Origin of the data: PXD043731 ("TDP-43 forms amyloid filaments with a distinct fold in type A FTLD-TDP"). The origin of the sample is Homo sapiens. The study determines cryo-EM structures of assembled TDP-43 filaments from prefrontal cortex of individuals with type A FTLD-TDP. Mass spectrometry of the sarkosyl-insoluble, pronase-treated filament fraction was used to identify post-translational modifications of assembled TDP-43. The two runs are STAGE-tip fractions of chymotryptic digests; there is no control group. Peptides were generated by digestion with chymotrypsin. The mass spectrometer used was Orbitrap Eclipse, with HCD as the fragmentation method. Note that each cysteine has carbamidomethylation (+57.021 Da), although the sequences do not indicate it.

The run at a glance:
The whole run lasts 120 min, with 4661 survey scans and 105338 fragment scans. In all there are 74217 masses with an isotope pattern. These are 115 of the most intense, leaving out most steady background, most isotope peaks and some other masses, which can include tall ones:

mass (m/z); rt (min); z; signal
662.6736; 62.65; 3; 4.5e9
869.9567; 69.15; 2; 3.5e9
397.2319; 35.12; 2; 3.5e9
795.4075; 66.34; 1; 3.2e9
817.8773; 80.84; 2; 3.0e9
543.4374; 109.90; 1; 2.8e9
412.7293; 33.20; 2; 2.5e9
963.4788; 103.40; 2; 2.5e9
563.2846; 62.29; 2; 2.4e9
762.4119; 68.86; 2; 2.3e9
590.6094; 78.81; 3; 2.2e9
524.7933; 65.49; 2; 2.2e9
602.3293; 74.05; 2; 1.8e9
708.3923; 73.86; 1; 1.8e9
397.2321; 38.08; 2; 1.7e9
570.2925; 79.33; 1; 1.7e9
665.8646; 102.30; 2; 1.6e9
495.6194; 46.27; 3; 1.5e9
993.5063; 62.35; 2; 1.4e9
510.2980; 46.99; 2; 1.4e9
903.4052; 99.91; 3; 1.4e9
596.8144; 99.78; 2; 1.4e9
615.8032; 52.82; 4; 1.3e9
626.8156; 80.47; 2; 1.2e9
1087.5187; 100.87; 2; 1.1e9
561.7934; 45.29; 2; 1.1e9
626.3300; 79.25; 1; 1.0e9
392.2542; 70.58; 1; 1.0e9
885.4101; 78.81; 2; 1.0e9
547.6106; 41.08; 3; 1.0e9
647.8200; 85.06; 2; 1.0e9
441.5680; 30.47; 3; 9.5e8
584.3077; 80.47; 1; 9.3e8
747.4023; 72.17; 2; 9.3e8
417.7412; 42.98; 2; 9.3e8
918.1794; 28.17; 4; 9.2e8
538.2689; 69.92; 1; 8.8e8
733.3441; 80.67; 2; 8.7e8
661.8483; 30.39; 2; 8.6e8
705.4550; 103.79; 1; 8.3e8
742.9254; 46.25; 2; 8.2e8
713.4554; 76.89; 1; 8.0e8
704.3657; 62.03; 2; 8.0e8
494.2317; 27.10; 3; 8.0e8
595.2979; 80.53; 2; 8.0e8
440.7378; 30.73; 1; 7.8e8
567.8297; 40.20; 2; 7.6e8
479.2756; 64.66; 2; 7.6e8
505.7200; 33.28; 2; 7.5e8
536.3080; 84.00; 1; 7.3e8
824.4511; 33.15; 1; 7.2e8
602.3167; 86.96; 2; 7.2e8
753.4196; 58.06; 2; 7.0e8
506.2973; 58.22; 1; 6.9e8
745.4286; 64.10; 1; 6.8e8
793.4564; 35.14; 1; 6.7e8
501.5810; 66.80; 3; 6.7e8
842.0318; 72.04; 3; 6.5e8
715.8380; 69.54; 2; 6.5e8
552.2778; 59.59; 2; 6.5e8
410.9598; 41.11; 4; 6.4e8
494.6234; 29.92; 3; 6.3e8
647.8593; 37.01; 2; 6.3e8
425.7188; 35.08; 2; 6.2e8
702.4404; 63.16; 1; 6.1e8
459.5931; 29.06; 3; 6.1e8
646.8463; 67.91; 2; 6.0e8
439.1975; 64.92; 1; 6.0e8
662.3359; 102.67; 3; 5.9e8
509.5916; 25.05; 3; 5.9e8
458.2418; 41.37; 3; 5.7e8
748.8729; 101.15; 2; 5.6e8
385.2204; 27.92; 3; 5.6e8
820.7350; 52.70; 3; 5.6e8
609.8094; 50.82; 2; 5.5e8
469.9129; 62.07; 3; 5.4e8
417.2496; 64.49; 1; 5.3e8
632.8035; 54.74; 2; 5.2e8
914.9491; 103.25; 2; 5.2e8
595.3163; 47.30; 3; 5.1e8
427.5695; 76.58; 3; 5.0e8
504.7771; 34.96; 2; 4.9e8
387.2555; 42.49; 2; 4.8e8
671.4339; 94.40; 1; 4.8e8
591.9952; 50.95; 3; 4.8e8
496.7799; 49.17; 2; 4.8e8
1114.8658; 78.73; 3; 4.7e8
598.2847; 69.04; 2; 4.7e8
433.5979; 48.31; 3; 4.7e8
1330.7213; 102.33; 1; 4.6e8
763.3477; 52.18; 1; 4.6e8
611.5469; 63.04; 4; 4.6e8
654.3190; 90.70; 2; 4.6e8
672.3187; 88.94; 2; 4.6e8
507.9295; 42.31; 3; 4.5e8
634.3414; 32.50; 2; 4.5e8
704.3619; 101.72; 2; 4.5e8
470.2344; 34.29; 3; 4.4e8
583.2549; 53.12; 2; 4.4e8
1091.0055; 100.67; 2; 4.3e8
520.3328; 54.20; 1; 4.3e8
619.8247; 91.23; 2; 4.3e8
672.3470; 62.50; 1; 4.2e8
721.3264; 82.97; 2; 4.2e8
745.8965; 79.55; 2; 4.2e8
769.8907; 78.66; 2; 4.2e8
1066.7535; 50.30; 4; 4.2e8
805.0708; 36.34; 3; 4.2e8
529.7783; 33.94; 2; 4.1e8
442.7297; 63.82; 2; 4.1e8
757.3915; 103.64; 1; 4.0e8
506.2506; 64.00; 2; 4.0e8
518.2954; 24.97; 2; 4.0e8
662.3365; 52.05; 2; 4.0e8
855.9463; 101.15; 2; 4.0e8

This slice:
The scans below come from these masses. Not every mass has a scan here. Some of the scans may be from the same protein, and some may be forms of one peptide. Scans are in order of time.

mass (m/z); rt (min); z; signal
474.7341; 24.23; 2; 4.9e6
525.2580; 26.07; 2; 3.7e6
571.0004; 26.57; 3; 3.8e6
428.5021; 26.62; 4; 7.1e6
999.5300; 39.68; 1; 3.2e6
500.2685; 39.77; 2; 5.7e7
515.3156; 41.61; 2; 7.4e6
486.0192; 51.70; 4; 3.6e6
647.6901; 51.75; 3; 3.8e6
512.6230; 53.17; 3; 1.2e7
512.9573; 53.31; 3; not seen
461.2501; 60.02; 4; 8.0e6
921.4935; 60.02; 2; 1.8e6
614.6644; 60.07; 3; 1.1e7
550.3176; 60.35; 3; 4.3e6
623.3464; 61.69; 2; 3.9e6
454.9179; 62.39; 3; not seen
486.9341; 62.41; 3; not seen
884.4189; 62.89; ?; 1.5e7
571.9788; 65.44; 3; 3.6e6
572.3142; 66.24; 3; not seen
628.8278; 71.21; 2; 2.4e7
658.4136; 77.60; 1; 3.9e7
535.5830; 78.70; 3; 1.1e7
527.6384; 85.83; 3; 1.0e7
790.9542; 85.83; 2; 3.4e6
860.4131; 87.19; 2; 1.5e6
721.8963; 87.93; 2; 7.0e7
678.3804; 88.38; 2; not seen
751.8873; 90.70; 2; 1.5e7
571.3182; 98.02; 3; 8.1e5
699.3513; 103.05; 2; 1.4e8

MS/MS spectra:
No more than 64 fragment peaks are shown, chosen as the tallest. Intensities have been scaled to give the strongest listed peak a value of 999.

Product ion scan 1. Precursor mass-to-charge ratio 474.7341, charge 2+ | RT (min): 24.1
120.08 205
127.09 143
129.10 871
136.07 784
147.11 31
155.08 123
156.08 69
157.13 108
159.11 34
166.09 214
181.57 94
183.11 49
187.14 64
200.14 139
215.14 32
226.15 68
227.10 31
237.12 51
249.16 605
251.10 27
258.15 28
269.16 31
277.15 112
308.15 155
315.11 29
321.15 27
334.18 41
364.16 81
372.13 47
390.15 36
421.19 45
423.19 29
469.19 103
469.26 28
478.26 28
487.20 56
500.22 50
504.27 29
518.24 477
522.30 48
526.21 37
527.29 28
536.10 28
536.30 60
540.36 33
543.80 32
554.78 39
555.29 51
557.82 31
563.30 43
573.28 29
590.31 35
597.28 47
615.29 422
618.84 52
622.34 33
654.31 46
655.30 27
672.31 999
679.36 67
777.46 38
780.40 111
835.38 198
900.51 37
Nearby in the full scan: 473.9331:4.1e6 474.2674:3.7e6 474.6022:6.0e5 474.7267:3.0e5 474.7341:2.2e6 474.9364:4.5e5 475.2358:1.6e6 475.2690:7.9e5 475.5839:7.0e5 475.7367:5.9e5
Leading candidate: LYGPPGCGK
Assignment confidence: 0.99
From: Vesicle-fusing ATPase (NSF, P46459) (or a close relative)
Fragment annotation: 127.09 (int(GP-CO)) | 129.10 (y1-H2O) | 136.07 (imm(Y)) | 147.11 (y1) | 155.08 (int(GP)) | 249.16 (a2) | 277.15 (b2) | 308.15 (y6²⁺) | 315.11 (int(PGC)) | 334.18 (b3) | 364.16 (y3) | 372.13 (int(PGCG)) | 421.19 (y4) | 469.19 (int(PPGCG)) | 518.24 (y5) | 615.29 (y6) | 672.31 (y7) | 835.38 (y8)

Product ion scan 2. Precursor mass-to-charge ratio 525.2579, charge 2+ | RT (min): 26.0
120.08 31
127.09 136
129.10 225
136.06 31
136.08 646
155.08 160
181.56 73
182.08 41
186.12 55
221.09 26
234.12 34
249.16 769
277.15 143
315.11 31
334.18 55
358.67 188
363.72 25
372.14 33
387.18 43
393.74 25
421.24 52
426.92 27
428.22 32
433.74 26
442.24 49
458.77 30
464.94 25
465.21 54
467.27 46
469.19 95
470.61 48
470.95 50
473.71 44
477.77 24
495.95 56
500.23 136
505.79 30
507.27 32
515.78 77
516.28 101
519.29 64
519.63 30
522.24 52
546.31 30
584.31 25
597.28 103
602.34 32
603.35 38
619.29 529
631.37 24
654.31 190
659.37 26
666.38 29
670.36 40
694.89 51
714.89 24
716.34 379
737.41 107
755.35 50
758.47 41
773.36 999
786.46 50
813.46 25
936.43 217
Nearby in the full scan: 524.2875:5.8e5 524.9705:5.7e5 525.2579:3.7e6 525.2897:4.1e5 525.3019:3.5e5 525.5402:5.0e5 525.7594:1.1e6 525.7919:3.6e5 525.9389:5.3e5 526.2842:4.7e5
Relative to scan 1, this peptide measures about 101.05 Da heavier. Shared peaks include that scan's b2 and b3. Shifted by that mass, divided by the ion's charge: that scan's y3 to 465.21 (y4 here), y4 to 522.24 (y5 here), y5 to 619.29 (y6 here), y6 to 716.34 (y7 here), y6²⁺ to 358.67 (y7²⁺ here).
Leading candidate: LYGPPGCGKT
Assignment confidence: 0.99
From: Vesicle-fusing ATPase (NSF, P46459) (or a close relative)
Fragment annotation: 127.09 (int(GP-CO)) | 136.08 (imm(Y)) | 155.08 (int(GP)) | 186.12 (int(GK)) | 221.09 (int(YG)) | 249.16 (a2) | 277.15 (b2) | 315.11 (int(PGC)) | 334.18 (b3) | 358.67 (y7²⁺) | 372.14 (int(PGCG)) | 387.18 (y8²⁺) | 465.21 (y4) | 469.19 (int(PPGCG)) | 500.23 (int(PGCGK)) | 522.24 (y5) | 597.28 (int(PPGCGK)) | 619.29 (y6) | 716.34 (y7) | 755.35 (y8-H2O) | 773.36 (y8) | 936.43 (y9)

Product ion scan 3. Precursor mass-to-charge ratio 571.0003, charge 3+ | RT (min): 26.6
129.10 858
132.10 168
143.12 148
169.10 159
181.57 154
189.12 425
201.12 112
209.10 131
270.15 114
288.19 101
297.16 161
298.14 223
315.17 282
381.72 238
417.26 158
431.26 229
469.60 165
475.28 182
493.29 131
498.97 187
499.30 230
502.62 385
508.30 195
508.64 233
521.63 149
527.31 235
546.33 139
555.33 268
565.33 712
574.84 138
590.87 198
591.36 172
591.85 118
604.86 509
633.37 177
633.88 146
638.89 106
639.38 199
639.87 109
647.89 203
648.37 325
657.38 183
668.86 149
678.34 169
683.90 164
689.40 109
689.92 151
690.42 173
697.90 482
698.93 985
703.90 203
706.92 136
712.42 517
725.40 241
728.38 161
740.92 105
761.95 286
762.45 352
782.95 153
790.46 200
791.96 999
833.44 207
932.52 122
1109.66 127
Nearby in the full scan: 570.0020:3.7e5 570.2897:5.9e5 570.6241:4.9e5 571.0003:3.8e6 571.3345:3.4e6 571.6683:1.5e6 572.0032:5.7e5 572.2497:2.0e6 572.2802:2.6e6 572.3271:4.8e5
Leading candidate: KGEPATGKRQKIEVGL
Assignment confidence: 0.90
From: Vesicle-fusing ATPase (NSF, P46459)
Fragment annotation: 132.10 (y1) | 169.10 (b2-NH3) | 189.12 (y2) | 270.15 (int(PAT)) | 288.19 (y3) | 297.16 (b3-H2O) | 298.14 (b3-NH3) | 315.17 (b3) | 527.31 (b10²⁺) | 565.33 (parent-NH3³⁺) | 638.89 (b12-H2O²⁺) | 639.38 (b12-NH3²⁺) | 647.89 (b12²⁺) | 689.92 (y13-H2O²⁺) | 690.42 (y13-NH3²⁺) | 698.93 (y13²⁺) | 703.90 (b13-NH3²⁺) | 712.42 (b13²⁺) | 761.95 (b14²⁺) | 762.45 (b14²⁺ 13C) | 782.95 (y15-H2O²⁺) | 790.46 (b15²⁺) | 791.96 (y15²⁺)

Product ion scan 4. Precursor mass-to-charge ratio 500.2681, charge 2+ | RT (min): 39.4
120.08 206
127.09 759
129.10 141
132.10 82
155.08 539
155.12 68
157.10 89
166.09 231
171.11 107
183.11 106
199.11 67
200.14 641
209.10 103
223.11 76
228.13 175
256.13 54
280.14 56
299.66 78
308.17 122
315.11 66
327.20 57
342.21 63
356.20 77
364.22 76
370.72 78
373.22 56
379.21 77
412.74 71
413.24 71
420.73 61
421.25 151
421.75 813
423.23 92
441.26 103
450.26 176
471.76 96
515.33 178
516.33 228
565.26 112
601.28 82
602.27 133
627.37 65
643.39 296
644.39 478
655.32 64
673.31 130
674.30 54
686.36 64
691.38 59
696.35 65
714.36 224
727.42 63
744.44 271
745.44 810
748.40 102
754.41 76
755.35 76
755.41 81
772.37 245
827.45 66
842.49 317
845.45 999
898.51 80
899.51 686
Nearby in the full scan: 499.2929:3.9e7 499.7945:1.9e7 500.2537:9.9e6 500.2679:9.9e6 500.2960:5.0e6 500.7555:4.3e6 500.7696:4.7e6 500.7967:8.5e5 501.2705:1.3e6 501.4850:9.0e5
Leading candidate: GPPGCGKTLL
Assignment confidence: 0.98
From: Vesicle-fusing ATPase (NSF, P46459) (or a close relative)
Fragment annotation: 127.09 (a2) | 132.10 (y1) | 155.08 (b2) | 315.11 (int(PGC)) | 423.23 (y8²⁺) | 471.76 (y9²⁺) | 601.28 (int(PGCGKT)) | 691.38 (y6) | 748.40 (y7) | 755.35 (b8) | 827.45 (y8-H2O) | 845.45 (y8)
Likely also present: NLVAHANGGF/2 at m/z 500.25, with 166.09 (y1) | 223.11 (y2) | 228.13 (b2) | 327.20 (b3) | 602.27 (y6) | 673.31 (y7) | 772.37 (y8)

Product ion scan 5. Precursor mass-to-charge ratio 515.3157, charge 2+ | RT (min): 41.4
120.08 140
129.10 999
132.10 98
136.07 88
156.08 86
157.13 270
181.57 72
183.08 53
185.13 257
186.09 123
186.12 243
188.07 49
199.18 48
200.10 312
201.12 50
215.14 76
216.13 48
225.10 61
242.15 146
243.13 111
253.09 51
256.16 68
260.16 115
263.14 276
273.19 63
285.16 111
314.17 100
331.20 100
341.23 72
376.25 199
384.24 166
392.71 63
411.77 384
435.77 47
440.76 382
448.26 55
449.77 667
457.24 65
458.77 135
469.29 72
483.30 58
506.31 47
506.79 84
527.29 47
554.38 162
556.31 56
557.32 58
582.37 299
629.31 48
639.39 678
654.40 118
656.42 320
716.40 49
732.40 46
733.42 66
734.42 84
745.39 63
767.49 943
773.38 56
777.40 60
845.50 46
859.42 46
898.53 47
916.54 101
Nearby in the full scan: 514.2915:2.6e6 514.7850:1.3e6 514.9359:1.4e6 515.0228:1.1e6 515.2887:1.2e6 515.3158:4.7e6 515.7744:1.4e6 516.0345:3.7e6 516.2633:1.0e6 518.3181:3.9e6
Leading candidate: LARQIGKML
Assignment confidence: 0.99
From: Vesicle-fusing ATPase (NSF, P46459)
Fragment annotation: 132.10 (y1) | 157.13 (a2) | 185.13 (b2) | 186.12 (int(GK)) | 242.15 (int(QI)) | 263.14 (y2) | 341.23 (b3) | 384.24 (b7²⁺) | 440.76 (b8-H2O²⁺) | 448.26 (y4) | 449.77 (b8²⁺) | 458.77 (y8²⁺) | 469.29 (b4) | 506.31 (parent-H2O²⁺) | 554.38 (a5) | 582.37 (b5) | 639.39 (b6) | 767.49 (b7) | 845.50 (y7) | 898.53 (b8) | 916.54 (y8)

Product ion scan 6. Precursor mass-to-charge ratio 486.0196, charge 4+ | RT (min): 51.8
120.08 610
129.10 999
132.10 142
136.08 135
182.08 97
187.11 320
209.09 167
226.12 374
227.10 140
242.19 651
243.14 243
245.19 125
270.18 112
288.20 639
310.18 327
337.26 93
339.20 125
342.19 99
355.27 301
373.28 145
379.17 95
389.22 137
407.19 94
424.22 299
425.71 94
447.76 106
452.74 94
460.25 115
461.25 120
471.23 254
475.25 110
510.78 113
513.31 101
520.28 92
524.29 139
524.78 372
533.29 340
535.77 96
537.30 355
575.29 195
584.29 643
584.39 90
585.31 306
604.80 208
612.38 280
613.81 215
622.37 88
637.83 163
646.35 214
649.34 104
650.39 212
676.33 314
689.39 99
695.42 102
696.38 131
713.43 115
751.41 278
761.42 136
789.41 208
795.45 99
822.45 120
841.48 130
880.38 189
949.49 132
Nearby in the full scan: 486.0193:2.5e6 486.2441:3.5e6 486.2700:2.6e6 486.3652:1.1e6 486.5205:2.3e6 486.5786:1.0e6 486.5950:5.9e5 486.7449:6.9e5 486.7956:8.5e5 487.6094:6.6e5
Leading candidate: NAREPKVVNGPEILNKY
Assignment confidence: 0.99
From: Vesicle-fusing ATPase (NSF, P46459)
Fragment annotation: 136.08 (imm(Y)) | 182.08 (y1) | 310.18 (y2) | 342.19 (b3) | 389.22 (b7-H2O²⁺) | 407.19 (y3-NH3) | 424.22 (y3) | 447.76 (b8²⁺) | 471.23 (b4) | 520.28 (y4-NH3) | 524.78 (b10-NH3²⁺) | 533.29 (b10²⁺) | 537.30 (y4) | 637.83 (b12-NH3²⁺) | 646.35 (b12²⁺) | 650.39 (y5) | 696.38 (b6) | 761.42 (y6-H2O) | 795.45 (b7)

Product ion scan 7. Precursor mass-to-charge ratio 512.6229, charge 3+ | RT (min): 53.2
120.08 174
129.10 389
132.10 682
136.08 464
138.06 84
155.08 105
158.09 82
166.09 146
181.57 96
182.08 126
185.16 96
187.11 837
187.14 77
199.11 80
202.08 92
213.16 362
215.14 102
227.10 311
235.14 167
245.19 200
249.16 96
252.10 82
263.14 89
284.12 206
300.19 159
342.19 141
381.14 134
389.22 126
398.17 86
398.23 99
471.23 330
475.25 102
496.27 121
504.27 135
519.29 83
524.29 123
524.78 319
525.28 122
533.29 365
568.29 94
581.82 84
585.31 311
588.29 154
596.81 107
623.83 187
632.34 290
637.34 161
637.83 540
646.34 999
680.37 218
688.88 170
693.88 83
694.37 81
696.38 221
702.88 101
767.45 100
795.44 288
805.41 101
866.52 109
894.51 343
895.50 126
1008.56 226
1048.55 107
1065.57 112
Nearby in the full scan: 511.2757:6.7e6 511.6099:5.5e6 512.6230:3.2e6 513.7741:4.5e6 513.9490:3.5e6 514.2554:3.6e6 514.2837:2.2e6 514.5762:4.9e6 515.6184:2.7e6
Against scan 6, this peptide measures about 405.20 Da lighter. Recurring here: that scan's b3, b4, b6, b7, b10²⁺ and b12²⁺. Shifted by that mass: that scan's y4 to 132.10 (y1 here), y5 to 245.19 (y2 here).
Leading candidate: NAREPKVVNGPEIL
Assignment confidence: 0.99
From: Vesicle-fusing ATPase (NSF, P46459)
Fragment annotation: 132.10 (y1) | 155.08 (int(GP)) | 158.09 (a2) | 199.11 (int(EP-CO)) | 227.10 (int(EP)) | 245.19 (y2) | 284.12 (int(GPE)) | 342.19 (b3) | 389.22 (b7-H2O²⁺) | 398.17 (int(NGPE)) | 398.23 (b7²⁺) | 471.23 (b4) | 496.27 (b9-NH3²⁺) | 524.29 (b10-H2O²⁺) | 524.78 (b10-NH3²⁺) | 533.29 (b10²⁺) | 581.82 (b11²⁺) | 637.34 (b12-H2O²⁺) | 637.83 (b12-NH3²⁺) | 646.34 (b12²⁺) | 693.88 (b13-H2O²⁺) | 694.37 (b13-NH3²⁺) | 696.38 (b6) | 702.88 (b13²⁺) | 767.45 (a7) | 795.44 (b7) | 866.52 (a8) | 894.51 (b8) | 1008.56 (b9) | 1048.55 (b10-NH3) | 1065.57 (b10)

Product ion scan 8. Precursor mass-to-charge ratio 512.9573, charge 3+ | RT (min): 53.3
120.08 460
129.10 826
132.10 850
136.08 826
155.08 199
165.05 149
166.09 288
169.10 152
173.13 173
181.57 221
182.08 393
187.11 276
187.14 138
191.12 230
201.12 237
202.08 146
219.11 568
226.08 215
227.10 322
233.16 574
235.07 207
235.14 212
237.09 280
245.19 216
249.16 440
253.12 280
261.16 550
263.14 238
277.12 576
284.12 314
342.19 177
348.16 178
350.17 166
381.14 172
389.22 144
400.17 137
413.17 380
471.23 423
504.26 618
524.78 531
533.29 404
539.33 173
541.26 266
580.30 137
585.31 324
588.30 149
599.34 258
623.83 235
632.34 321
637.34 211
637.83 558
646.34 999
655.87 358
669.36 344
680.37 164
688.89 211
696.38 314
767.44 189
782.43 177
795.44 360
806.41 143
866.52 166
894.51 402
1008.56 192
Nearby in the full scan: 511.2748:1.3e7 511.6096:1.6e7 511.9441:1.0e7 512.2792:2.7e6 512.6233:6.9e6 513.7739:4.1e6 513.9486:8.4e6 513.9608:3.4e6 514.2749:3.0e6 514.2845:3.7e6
Leading candidate: NAREPKVVNGPEIL isolated at M+1
Assignment confidence: 0.99
From: Vesicle-fusing ATPase (NSF, P46459)
Fragment annotation: 132.10 (y1) | 245.19 (y2) | 284.12 (int(GPE)) | 342.19 (b3) | 389.22 (b7-H2O²⁺) | 471.23 (b4) | 524.78 (b10-NH3²⁺) | 533.29 (b10²⁺) | 637.34 (b12-H2O²⁺) | 637.83 (b12-NH3²⁺) | 646.34 (b12²⁺) | 696.38 (b6) | 795.44 (b7) | 866.52 (a8) | 894.51 (b8) | 1008.56 (b9)

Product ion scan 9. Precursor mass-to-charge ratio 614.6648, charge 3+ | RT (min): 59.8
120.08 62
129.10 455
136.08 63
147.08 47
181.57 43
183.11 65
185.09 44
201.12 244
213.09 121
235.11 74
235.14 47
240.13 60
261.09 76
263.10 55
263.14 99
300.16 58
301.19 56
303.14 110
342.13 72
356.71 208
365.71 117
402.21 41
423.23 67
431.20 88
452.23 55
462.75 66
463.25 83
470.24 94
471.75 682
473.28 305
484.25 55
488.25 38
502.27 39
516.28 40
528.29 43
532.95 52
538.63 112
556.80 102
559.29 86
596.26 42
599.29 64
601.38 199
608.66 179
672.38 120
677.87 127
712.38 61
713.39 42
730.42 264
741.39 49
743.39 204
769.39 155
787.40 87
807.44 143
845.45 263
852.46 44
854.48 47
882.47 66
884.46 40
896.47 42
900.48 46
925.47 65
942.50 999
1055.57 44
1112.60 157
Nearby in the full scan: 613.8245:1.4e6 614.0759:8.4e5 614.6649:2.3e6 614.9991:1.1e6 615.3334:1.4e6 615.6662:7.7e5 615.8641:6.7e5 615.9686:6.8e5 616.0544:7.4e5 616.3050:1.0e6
Leading candidate: EVKMEIGLPDEKGRLQ
Assignment confidence: 0.99
From: Vesicle-fusing ATPase (NSF, P46459)
Fragment annotation: 147.08 (y1) | 185.09 (int(PD-CO)) | 201.12 (a2) | 213.09 (int(PD)) | 261.09 (int(ME)) | 300.16 (int(EIG)) | 301.19 (y5²⁺) | 342.13 (int(PDE)) | 356.71 (y6-H2O²⁺) | 365.71 (y6²⁺) | 423.23 (y7²⁺) | 431.20 (int(MEIG)) | 462.75 (y8-H2O²⁺) | 463.25 (y8-NH3²⁺) | 470.24 (b4-H2O) | 471.75 (y8²⁺) | 473.28 (y4) | 488.25 (b4) | 502.27 (int(KMEI)) | 528.29 (y9²⁺) | 538.63 (y14³⁺) | 556.80 (y10²⁺) | 599.29 (b5-H2O) | 601.38 (y5) | 608.66 (parent-H2O³⁺) | 677.87 (y12²⁺) | 713.39 (y6-NH3) | 730.42 (y6) | 743.39 (y13²⁺) | 769.39 (b7-H2O) | 787.40 (b7) | 807.44 (y14²⁺) | 845.45 (y7) | 882.47 (b8-H2O) | 900.48 (b8) | 925.47 (y8-NH3) | 942.50 (y8) | 1055.57 (y9) | 1112.60 (y10)

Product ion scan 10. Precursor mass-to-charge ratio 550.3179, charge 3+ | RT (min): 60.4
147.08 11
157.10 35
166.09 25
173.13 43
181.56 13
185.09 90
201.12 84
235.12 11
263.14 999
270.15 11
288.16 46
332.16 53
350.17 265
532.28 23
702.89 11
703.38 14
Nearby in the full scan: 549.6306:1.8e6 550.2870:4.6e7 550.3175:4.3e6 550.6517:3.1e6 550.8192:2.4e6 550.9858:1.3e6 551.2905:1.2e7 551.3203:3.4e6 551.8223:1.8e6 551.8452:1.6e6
Leading candidate: LNAREPKVVNGPEIL
Assignment confidence: 0.35
From: Vesicle-fusing ATPase (NSF, P46459), if the peptide is right
Fragment annotation: 702.89 (b13²⁺) | 703.38 (b13²⁺ 13C)

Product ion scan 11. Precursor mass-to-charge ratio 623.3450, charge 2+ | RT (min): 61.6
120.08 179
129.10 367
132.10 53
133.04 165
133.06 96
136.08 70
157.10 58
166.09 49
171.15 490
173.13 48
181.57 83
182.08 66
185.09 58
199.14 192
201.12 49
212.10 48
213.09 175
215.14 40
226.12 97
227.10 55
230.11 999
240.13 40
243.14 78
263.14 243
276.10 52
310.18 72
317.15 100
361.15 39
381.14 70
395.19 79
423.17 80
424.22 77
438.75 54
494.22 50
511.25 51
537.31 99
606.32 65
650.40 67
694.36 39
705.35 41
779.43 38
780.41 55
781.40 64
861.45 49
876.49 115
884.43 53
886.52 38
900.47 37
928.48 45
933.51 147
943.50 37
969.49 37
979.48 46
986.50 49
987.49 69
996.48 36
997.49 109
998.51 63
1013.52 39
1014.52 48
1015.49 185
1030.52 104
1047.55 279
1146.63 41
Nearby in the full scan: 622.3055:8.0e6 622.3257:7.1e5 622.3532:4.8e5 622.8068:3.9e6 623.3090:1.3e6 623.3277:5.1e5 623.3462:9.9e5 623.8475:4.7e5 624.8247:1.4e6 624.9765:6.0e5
Relative to scan 6, the neutral mass is about 695.37 Da lighter. Shared peaks include scan 6's y1, y2, y3, y4 and y5.
Leading candidate: VVNGPEILNKY
Assignment confidence: 0.99
From: Vesicle-fusing ATPase (NSF, P46459)
Fragment annotation: 136.08 (imm(Y)) | 171.15 (a2) | 182.08 (y1) | 199.14 (b2) | 310.18 (y2) | 424.22 (y3) | 438.75 (y7²⁺) | 537.31 (y4) | 650.40 (y5) | 779.43 (y6) | 876.49 (y7) | 933.51 (y8) | 1030.52 (y9-NH3) | 1047.55 (y9) | 1146.63 (y10)

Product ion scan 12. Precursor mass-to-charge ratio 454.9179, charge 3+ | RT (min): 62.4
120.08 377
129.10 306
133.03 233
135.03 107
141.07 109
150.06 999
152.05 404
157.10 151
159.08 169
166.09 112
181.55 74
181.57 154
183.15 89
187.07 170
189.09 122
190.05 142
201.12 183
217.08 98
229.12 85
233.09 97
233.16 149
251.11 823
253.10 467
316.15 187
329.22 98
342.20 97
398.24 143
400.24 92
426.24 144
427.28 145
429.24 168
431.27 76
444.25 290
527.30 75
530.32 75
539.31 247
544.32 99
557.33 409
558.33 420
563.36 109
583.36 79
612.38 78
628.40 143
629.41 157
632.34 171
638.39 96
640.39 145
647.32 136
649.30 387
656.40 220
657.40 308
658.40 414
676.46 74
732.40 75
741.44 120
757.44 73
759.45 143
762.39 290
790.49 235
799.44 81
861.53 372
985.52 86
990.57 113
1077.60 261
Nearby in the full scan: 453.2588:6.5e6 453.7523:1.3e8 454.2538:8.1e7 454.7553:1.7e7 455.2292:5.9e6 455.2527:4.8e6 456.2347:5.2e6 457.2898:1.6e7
Leading candidate: VGESEANIRKLF
Assignment confidence: 0.99
From: Vesicle-fusing ATPase (NSF, P46459)
Fragment annotation: 120.08 (imm(F)) | 129.10 (a2) | 157.10 (b2) | 166.09 (y1) | 431.27 (y7²⁺) | 539.31 (y9²⁺) | 563.36 (y4) | 632.34 (y11²⁺) | 676.46 (y5) | 790.49 (y6) | 861.53 (y7) | 990.57 (y8) | 1077.60 (y9)

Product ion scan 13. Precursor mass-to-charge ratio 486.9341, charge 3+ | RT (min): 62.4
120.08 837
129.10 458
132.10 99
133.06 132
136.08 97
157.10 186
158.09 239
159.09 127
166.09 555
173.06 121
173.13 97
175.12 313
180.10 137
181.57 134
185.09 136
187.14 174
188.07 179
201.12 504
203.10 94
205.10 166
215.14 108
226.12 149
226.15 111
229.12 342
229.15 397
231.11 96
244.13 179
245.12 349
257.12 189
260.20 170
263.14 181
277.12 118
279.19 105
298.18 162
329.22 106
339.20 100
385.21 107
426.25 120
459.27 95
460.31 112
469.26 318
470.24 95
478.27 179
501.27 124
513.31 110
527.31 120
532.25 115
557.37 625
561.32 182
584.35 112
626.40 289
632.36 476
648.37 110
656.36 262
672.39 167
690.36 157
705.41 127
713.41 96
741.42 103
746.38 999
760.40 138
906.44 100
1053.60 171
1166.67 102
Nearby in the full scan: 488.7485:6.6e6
Leading candidate: VKDIEAMDPSILK
Assignment confidence: 0.90
From: Vesicle-fusing ATPase (NSF, P46459)
Fragment annotation: 129.10 (y1-H2O) | 187.14 (y3²⁺) | 260.20 (y2) | 279.19 (y5²⁺) | 460.31 (y4) | 557.37 (y5) | 656.36 (b6) | 672.39 (y6)

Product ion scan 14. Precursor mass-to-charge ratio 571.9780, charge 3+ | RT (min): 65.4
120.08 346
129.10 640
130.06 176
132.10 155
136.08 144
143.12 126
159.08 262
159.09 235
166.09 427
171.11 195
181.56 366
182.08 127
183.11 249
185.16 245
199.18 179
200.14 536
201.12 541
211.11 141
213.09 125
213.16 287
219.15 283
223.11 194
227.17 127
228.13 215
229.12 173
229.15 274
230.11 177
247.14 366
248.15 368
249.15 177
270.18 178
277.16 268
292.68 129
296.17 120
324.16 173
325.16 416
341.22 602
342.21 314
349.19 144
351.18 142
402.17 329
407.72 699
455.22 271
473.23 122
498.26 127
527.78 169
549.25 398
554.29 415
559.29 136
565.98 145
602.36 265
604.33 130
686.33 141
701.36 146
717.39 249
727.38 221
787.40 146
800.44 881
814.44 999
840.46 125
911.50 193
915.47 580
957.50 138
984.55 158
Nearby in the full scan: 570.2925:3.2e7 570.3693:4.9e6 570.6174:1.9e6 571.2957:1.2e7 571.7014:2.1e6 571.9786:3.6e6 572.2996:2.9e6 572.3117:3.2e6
Relative to scan 9, this peptide measures about 128.06 Da lighter. Shared peaks include scan 9's b7. Shifted by that mass, divided by the ion's charge: scan 9's y6 to 602.36 (y5 here), y7 to 717.39 (y6 here), y8 to 814.44 (y7 here), y8²⁺ to 407.72 (y7²⁺ here), y10 to 984.55 (y9 here).
Leading candidate: EVKMEIGLPDEKGRL
Assignment confidence: 0.99
From: Vesicle-fusing ATPase (NSF, P46459)
Fragment annotation: 132.10 (y1) | 201.12 (a2) | 211.11 (b2-H2O) | 229.12 (b2) | 292.68 (y5-H2O²⁺) | 407.72 (y7²⁺) | 565.98 (parent-H2O³⁺) | 602.36 (y5) | 717.39 (y6) | 787.40 (b7) | 814.44 (y7) | 984.55 (y9)

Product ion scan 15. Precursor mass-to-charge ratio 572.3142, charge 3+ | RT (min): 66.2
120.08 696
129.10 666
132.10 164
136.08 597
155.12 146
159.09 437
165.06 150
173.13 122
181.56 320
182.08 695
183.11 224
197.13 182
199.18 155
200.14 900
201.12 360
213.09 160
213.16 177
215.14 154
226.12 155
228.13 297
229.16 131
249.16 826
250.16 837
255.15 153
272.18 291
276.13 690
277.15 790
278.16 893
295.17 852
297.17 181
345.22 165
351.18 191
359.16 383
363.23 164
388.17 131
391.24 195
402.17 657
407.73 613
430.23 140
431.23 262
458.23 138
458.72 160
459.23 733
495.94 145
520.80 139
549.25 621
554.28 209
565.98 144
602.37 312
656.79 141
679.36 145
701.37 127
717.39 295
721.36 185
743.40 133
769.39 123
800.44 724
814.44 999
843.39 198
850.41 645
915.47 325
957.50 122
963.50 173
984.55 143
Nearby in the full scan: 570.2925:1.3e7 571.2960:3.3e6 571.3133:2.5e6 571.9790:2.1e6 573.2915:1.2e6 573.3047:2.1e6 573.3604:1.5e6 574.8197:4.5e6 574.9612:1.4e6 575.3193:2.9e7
Leading candidate: EVKMEIGLPDEKGRL isolated at M+1
Assignment confidence: 0.99
From: Vesicle-fusing ATPase (NSF, P46459)
Fragment annotation: 132.10 (y1) | 201.12 (a2) | 345.22 (y3) | 407.73 (y7²⁺) | 495.94 (y13³⁺) | 565.98 (parent-H2O³⁺) | 602.37 (y5) | 679.36 (y12²⁺) | 717.39 (y6) | 743.40 (y13²⁺) | 769.39 (b7-H2O) | 814.44 (y7) | 984.55 (y9)

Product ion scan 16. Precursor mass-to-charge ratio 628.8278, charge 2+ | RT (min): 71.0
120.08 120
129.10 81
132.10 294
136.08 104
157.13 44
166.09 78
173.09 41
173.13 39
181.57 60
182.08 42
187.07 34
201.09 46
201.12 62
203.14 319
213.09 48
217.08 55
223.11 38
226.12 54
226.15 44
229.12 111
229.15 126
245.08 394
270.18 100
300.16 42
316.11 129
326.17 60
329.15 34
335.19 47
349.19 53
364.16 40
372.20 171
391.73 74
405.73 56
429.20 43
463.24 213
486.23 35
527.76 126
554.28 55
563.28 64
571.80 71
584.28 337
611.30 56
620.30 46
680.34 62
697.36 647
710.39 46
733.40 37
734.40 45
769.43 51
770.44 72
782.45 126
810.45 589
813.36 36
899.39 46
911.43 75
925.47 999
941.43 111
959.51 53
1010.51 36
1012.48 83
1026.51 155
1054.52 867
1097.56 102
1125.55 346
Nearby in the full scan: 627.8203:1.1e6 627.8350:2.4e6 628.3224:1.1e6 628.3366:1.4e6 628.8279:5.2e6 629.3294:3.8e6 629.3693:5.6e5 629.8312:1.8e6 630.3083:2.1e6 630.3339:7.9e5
Leading candidate: TNRPDLIDEAL
Assignment confidence: 0.99
From: Vesicle-fusing ATPase (NSF, P46459)
Fragment annotation: 132.10 (y1) | 173.09 (int(EA-CO)) | 201.09 (int(EA)) | 201.12 (int(DL-CO)) | 203.14 (y2) | 213.09 (int(PD)) | 217.08 (int(DE-CO)) | 229.12 (int(DL)) | 245.08 (int(DE)) | 316.11 (int(DEA)) | 326.17 (int(PDL)) | 349.19 (b6²⁺) | 372.20 (b3) | 405.73 (b7²⁺) | 429.20 (y4-H2O) | 463.24 (b8²⁺) | 527.76 (b9²⁺) | 554.28 (b10-H2O²⁺) | 563.28 (b10²⁺) | 584.28 (b5) | 680.34 (b6-NH3) | 697.36 (b6) | 782.45 (a7) | 810.45 (b7) | 925.47 (b8) | 1054.52 (b9) | 1097.56 (a10) | 1125.55 (b10)

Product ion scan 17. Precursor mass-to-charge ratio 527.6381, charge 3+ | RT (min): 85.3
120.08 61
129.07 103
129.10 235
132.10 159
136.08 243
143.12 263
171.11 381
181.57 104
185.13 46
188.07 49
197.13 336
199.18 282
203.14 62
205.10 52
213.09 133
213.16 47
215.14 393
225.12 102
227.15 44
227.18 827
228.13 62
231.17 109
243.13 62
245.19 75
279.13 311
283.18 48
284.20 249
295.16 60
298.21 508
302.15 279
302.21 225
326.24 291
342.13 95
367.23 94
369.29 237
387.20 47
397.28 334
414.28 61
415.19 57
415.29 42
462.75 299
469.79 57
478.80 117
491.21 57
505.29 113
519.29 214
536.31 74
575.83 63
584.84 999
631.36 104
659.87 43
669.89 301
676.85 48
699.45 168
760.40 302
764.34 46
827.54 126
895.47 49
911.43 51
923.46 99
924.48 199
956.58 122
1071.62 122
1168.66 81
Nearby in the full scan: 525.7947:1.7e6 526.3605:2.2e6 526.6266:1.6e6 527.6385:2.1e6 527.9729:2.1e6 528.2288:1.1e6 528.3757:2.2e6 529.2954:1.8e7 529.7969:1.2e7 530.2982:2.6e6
Leading candidate: EIGLPDEKGRLQIL
Assignment confidence: 0.99
From: Vesicle-fusing ATPase (NSF, P46459)
Fragment annotation: 132.10 (y1) | 215.14 (a2) | 225.12 (b2-H2O) | 227.18 (y2-H2O) | 243.13 (b2) | 245.19 (y2) | 284.20 (int(IGL)) | 342.13 (int(PDE)) | 414.28 (y7²⁺) | 469.79 (y8-H2O²⁺) | 478.80 (y8²⁺) | 536.31 (y9²⁺) | 575.83 (y10-H2O²⁺) | 584.84 (y10²⁺) | 659.87 (b12-H2O²⁺) | 669.89 (y12²⁺) | 699.45 (y6) | 827.54 (y7) | 956.58 (y8) | 1071.62 (y9) | 1168.66 (y10)

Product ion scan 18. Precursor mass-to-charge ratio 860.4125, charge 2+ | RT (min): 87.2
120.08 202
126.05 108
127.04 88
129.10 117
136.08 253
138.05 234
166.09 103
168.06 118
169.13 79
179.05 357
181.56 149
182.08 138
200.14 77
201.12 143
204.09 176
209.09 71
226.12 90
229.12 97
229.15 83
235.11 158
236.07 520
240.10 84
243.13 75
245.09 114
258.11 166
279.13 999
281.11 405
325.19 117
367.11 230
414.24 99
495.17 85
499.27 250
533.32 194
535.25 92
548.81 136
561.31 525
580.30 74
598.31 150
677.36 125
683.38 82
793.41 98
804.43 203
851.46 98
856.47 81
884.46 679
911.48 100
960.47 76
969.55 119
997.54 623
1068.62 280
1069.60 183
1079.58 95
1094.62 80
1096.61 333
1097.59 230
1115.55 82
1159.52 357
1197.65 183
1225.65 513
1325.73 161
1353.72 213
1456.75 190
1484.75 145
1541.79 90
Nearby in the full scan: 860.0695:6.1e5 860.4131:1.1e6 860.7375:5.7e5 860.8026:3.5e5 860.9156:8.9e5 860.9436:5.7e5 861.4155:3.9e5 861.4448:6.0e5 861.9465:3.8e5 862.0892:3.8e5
Leading candidate: ASRVFPPEIVEQMGC
Assignment confidence: 0.99
From: Vesicle-fusing ATPase (NSF, P46459)
Fragment annotation: 120.08 (imm(F)) | 179.05 (y1) | 201.12 (int(VE-CO)) | 229.12 (int(VE)) | 236.07 (y2) | 240.10 (int(EQ-H2O)) | 243.13 (int(EI)) | 258.11 (int(EQ)) | 367.11 (y3) | 414.24 (b4) | 495.17 (y4) | 499.27 (b9²⁺) | 533.32 (a5) | 548.81 (b10²⁺) | 561.31 (b5) | 677.36 (b12²⁺) | 856.47 (a8) | 884.46 (b8) | 969.55 (a9) | 997.54 (b9) | 1068.62 (a10) | 1079.58 (b10-NH3) | 1096.61 (b10) | 1159.52 (y10) | 1225.65 (b11) | 1325.73 (a12) | 1353.72 (b12) | 1456.75 (a13) | 1484.75 (b13)

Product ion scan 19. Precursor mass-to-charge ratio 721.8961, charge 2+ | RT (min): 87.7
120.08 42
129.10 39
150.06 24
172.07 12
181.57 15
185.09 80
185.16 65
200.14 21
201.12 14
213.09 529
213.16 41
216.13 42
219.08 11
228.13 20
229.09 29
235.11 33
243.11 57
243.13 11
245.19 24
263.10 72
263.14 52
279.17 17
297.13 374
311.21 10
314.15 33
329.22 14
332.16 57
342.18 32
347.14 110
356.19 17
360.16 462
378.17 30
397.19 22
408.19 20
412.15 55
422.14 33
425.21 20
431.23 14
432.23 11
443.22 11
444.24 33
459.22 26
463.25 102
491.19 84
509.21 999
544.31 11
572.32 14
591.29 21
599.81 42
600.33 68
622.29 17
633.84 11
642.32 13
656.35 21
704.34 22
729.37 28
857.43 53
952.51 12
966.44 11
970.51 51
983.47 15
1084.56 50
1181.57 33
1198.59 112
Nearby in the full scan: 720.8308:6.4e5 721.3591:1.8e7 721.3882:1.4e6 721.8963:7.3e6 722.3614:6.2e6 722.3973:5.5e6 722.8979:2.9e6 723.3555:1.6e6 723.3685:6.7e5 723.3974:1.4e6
Leading candidate: SKIDGVEQLNNIL
Assignment confidence: 0.90
From: Vesicle-fusing ATPase (NSF, P46459)
Fragment annotation: 216.13 (b2) | 245.19 (y2) | 311.21 (b3-H2O) | 329.22 (b3) | 356.19 (b7-H2O²⁺) | 444.24 (b4) | 591.29 (b11-NH3²⁺) | 599.81 (b11²⁺) | 600.33 (b6) | 656.35 (b12²⁺) | 729.37 (b7) | 857.43 (b8) | 952.51 (b9-H2O) | 970.51 (b9) | 1084.56 (b10) | 1181.57 (b11-NH3) | 1198.59 (b11)

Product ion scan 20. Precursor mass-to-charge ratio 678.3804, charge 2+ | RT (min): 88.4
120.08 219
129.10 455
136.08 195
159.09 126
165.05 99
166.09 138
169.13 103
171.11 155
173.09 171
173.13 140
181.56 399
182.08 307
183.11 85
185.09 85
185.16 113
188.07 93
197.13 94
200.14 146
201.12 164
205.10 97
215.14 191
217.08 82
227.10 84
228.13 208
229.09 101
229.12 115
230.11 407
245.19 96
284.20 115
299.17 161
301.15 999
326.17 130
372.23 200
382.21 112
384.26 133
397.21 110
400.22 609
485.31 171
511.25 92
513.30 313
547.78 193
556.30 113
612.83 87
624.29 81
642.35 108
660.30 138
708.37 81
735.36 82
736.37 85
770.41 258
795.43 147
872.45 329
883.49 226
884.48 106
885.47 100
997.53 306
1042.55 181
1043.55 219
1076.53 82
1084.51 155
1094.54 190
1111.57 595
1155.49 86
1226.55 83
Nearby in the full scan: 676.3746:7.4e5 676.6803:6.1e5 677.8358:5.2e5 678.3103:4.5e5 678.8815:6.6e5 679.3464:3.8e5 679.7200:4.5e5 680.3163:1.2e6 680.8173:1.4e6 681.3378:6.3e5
Against scan 19, the neutral mass is about 87.03 Da lighter. The peaks in common include that scan's y2. Moved by the same mass: that scan's b6 to 513.30 (b5 here), b7 to 642.35 (b6 here), b8 to 770.41 (b7 here), b9 to 883.49 (b8 here), b10 to 997.53 (b9 here).
Leading candidate: KIDGVEQLNNIL
Assignment confidence: 0.99
From: Vesicle-fusing ATPase (NSF, P46459)
Fragment annotation: 245.19 (y2) | 397.21 (b4-NH3) | 485.31 (a5) | 513.30 (b5) | 547.78 (b10-NH3²⁺) | 556.30 (b10²⁺) | 612.83 (b11²⁺) | 642.35 (b6) | 770.41 (b7) | 883.49 (b8) | 997.53 (b9) | 1094.54 (b10-NH3) | 1111.57 (b10)

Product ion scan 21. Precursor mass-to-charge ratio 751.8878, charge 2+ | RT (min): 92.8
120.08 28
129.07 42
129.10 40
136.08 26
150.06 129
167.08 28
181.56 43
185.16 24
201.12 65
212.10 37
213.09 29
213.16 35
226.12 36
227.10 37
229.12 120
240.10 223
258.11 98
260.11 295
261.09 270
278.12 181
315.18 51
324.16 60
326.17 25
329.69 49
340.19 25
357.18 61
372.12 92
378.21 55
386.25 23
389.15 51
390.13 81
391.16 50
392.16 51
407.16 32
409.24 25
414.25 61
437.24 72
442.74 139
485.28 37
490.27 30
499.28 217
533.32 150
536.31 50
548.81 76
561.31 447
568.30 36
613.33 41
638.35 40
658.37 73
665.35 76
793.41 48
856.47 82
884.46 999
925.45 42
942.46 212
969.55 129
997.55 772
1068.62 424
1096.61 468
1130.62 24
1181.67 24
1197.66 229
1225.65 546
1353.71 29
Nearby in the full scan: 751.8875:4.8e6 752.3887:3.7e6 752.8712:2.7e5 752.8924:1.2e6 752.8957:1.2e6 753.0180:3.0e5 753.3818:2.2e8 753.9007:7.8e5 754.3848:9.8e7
Against scan 18, the neutral mass is about 217.05 Da lighter. Recurring here: that scan's b5, b8, b9, b9²⁺, b10, b10²⁺, b11 and b12. Moved by the same mass: that scan's y3 to 150.06 (y1 here), y4 to 278.12 (y2 here), y10 to 942.46 (y8 here).
Leading candidate: ASRVFPPEIVEQM
Assignment confidence: 0.99
From: Vesicle-fusing ATPase (NSF, P46459)
Fragment annotation: 120.08 (imm(F)) | 150.06 (y1) | 185.16 (int(IV-CO)) | 201.12 (int(VE-CO)) | 213.16 (int(IV)) | 227.10 (int(PE)) | 229.12 (int(VE)) | 240.10 (int(EQ-H2O)) | 258.11 (int(EQ)) | 260.11 (y2-H2O) | 261.09 (y2-NH3) | 278.12 (y2) | 315.18 (b3) | 324.16 (int(PPE)) | 329.69 (b6²⁺) | 340.19 (int(PEI)) | 357.18 (int(VEQ)) | 378.21 (b7²⁺) | 386.25 (a4) | 389.15 (y3-H2O) | 390.13 (y3-NH3) | 407.16 (y3) | 414.25 (b4) | 437.24 (int(PPEI)) | 442.74 (b8²⁺) | 490.27 (b9-H2O²⁺) | 499.28 (b9²⁺) | 533.32 (a5) | 536.31 (int(PPEIV)) | 548.81 (b10²⁺) | 561.31 (b5) | 568.30 (int(PEIVE)) | 613.33 (b11²⁺) | 658.37 (b6) | 665.35 (int(PPEIVE)) | 856.47 (a8) | 884.46 (b8) | 942.46 (y8) | 969.55 (a9) | 997.55 (b9) | 1068.62 (a10) | 1096.61 (b10) | 1197.66 (a11) | 1225.65 (b11) | 1353.71 (b12)

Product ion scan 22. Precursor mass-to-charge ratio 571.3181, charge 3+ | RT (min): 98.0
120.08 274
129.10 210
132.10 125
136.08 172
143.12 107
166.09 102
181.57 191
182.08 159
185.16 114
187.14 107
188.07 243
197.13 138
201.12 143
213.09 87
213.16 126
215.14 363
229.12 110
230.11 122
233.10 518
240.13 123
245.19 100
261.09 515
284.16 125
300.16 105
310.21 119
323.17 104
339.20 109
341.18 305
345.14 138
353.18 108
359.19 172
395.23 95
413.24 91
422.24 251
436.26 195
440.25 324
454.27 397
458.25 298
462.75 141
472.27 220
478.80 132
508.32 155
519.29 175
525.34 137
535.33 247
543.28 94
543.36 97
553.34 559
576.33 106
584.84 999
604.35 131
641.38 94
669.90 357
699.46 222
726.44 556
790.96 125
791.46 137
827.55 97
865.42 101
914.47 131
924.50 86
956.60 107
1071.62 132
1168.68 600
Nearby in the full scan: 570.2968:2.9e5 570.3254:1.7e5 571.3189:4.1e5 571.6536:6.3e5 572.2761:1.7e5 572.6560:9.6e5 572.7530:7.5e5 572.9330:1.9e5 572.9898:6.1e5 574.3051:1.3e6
Against scan 17, this peptide measures about 131.04 Da heavier. The peaks in common include that scan's y6, y7, y8, y8²⁺, y9, y10, y10²⁺ and y12²⁺.
Leading candidate: MEIGLPDEKGRLQIL
Assignment confidence: 0.99
From: Vesicle-fusing ATPase (NSF, P46459)
Fragment annotation: 132.10 (y1) | 233.10 (a2) | 245.19 (y2) | 261.09 (b2) | 300.16 (int(EIG)) | 413.24 (int(EIGL)) | 478.80 (y8²⁺) | 576.33 (y10-NH3²⁺) | 584.84 (y10²⁺) | 641.38 (y11²⁺) | 669.90 (y12²⁺) | 699.46 (y6) | 726.44 (y13²⁺) | 790.96 (y14²⁺) | 791.46 (y14²⁺ 13C) | 827.55 (y7) | 956.60 (y8) | 1071.62 (y9) | 1168.68 (y10)

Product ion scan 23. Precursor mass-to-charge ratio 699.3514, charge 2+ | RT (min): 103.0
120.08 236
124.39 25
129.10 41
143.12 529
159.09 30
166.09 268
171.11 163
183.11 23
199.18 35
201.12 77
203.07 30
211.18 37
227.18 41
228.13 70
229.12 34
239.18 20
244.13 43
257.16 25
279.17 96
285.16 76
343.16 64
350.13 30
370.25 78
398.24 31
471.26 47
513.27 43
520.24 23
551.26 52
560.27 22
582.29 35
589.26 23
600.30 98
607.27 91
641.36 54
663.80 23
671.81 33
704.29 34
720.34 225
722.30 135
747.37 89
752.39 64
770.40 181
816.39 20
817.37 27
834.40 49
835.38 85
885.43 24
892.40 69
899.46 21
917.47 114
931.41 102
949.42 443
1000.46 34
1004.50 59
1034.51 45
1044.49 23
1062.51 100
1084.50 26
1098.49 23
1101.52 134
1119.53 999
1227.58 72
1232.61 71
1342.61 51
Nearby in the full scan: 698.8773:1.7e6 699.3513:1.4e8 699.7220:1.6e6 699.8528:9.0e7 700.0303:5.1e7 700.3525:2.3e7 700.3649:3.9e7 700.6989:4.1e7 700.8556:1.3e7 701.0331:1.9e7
Leading candidate: GIGGLDKEFSDIF
Assignment confidence: 0.99
From: Vesicle-fusing ATPase (NSF, P46459)
Fragment annotation: 120.08 (imm(F)) | 143.12 (a2) | 166.09 (y1) | 171.11 (b2) | 201.12 (int(LD-CO)) | 203.07 (int(SD)) | 228.13 (b3) | 229.12 (int(LD)) | 244.13 (int(DK)) | 257.16 (a4) | 279.17 (y2) | 285.16 (b4) | 343.16 (int(GGLD)) | 350.13 (int(FSD)) | 370.25 (a5) | 398.24 (b5) | 513.27 (b6) | 520.24 (int(DKEF)) | 551.26 (b11-H2O²⁺) | 560.27 (b11²⁺) | 641.36 (b7) | 752.39 (b8-H2O) | 770.40 (b8) | 885.43 (y7) | 899.46 (b9-H2O) | 917.47 (b9) | 1000.46 (y8) | 1004.50 (b10) | 1101.52 (b11-H2O) | 1119.53 (b11) | 1227.58 (y11) | 1232.61 (b12)

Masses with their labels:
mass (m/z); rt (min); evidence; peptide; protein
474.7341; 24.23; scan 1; LYGPPGCGK; NSF (or a close relative)
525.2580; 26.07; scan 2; LYGPPGCGKT; NSF (or a close relative)
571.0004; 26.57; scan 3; KGEPATGKRQKIEVGL; NSF
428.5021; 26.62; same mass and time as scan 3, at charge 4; KGEPATGKRQKIEVGL; NSF
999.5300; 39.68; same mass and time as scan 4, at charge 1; GPPGCGKTLL; NSF (or a close relative)
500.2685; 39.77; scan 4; GPPGCGKTLL; NSF (or a close relative)
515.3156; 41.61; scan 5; LARQIGKML; NSF
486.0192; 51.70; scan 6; NAREPKVVNGPEILNKY; NSF
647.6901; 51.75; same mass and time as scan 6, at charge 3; NAREPKVVNGPEILNKY; NSF
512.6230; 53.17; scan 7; NAREPKVVNGPEIL; NSF
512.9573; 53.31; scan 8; NAREPKVVNGPEIL isolated at M+1; NSF
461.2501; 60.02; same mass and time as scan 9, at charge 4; EVKMEIGLPDEKGRLQ; NSF
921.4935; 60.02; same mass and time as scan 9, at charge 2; EVKMEIGLPDEKGRLQ; NSF
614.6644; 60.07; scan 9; EVKMEIGLPDEKGRLQ; NSF
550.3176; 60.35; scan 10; LNAREPKVVNGPEIL (only a guess); NSF, if the peptide is right
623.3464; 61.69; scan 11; VVNGPEILNKY; NSF
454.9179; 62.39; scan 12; VGESEANIRKLF; NSF
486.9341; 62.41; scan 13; VKDIEAMDPSILK; NSF
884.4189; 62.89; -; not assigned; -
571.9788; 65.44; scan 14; EVKMEIGLPDEKGRL; NSF
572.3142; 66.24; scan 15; EVKMEIGLPDEKGRL isolated at M+1; NSF
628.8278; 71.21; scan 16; TNRPDLIDEAL; NSF
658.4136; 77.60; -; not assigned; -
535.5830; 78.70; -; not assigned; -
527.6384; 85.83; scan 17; EIGLPDEKGRLQIL; NSF
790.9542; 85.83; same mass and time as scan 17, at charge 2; EIGLPDEKGRLQIL; NSF
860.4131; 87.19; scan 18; ASRVFPPEIVEQMGC; NSF
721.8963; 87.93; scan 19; SKIDGVEQLNNIL; NSF
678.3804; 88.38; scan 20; KIDGVEQLNNIL; NSF
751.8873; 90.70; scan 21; ASRVFPPEIVEQM; NSF
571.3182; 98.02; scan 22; MEIGLPDEKGRLQIL; NSF
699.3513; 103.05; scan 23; GIGGLDKEFSDIF; NSF

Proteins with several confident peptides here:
- Scans 1, 2, 3, 4, 5, 6, 7, 8, 9, 11, 12, 13, 14, 15, 16, 17, 18, 19, 20, 21, 22 and 23: 20 peptides of Vesicle-fusing ATPase (NSF, P46459). These scans cover residues 149-176, 219-231, 236-250, 258-306, 356-368, 373-383 and 390-407 of its 744 residues. 3 of the peptides could also come from a close relative. Scan 10 may belong here too.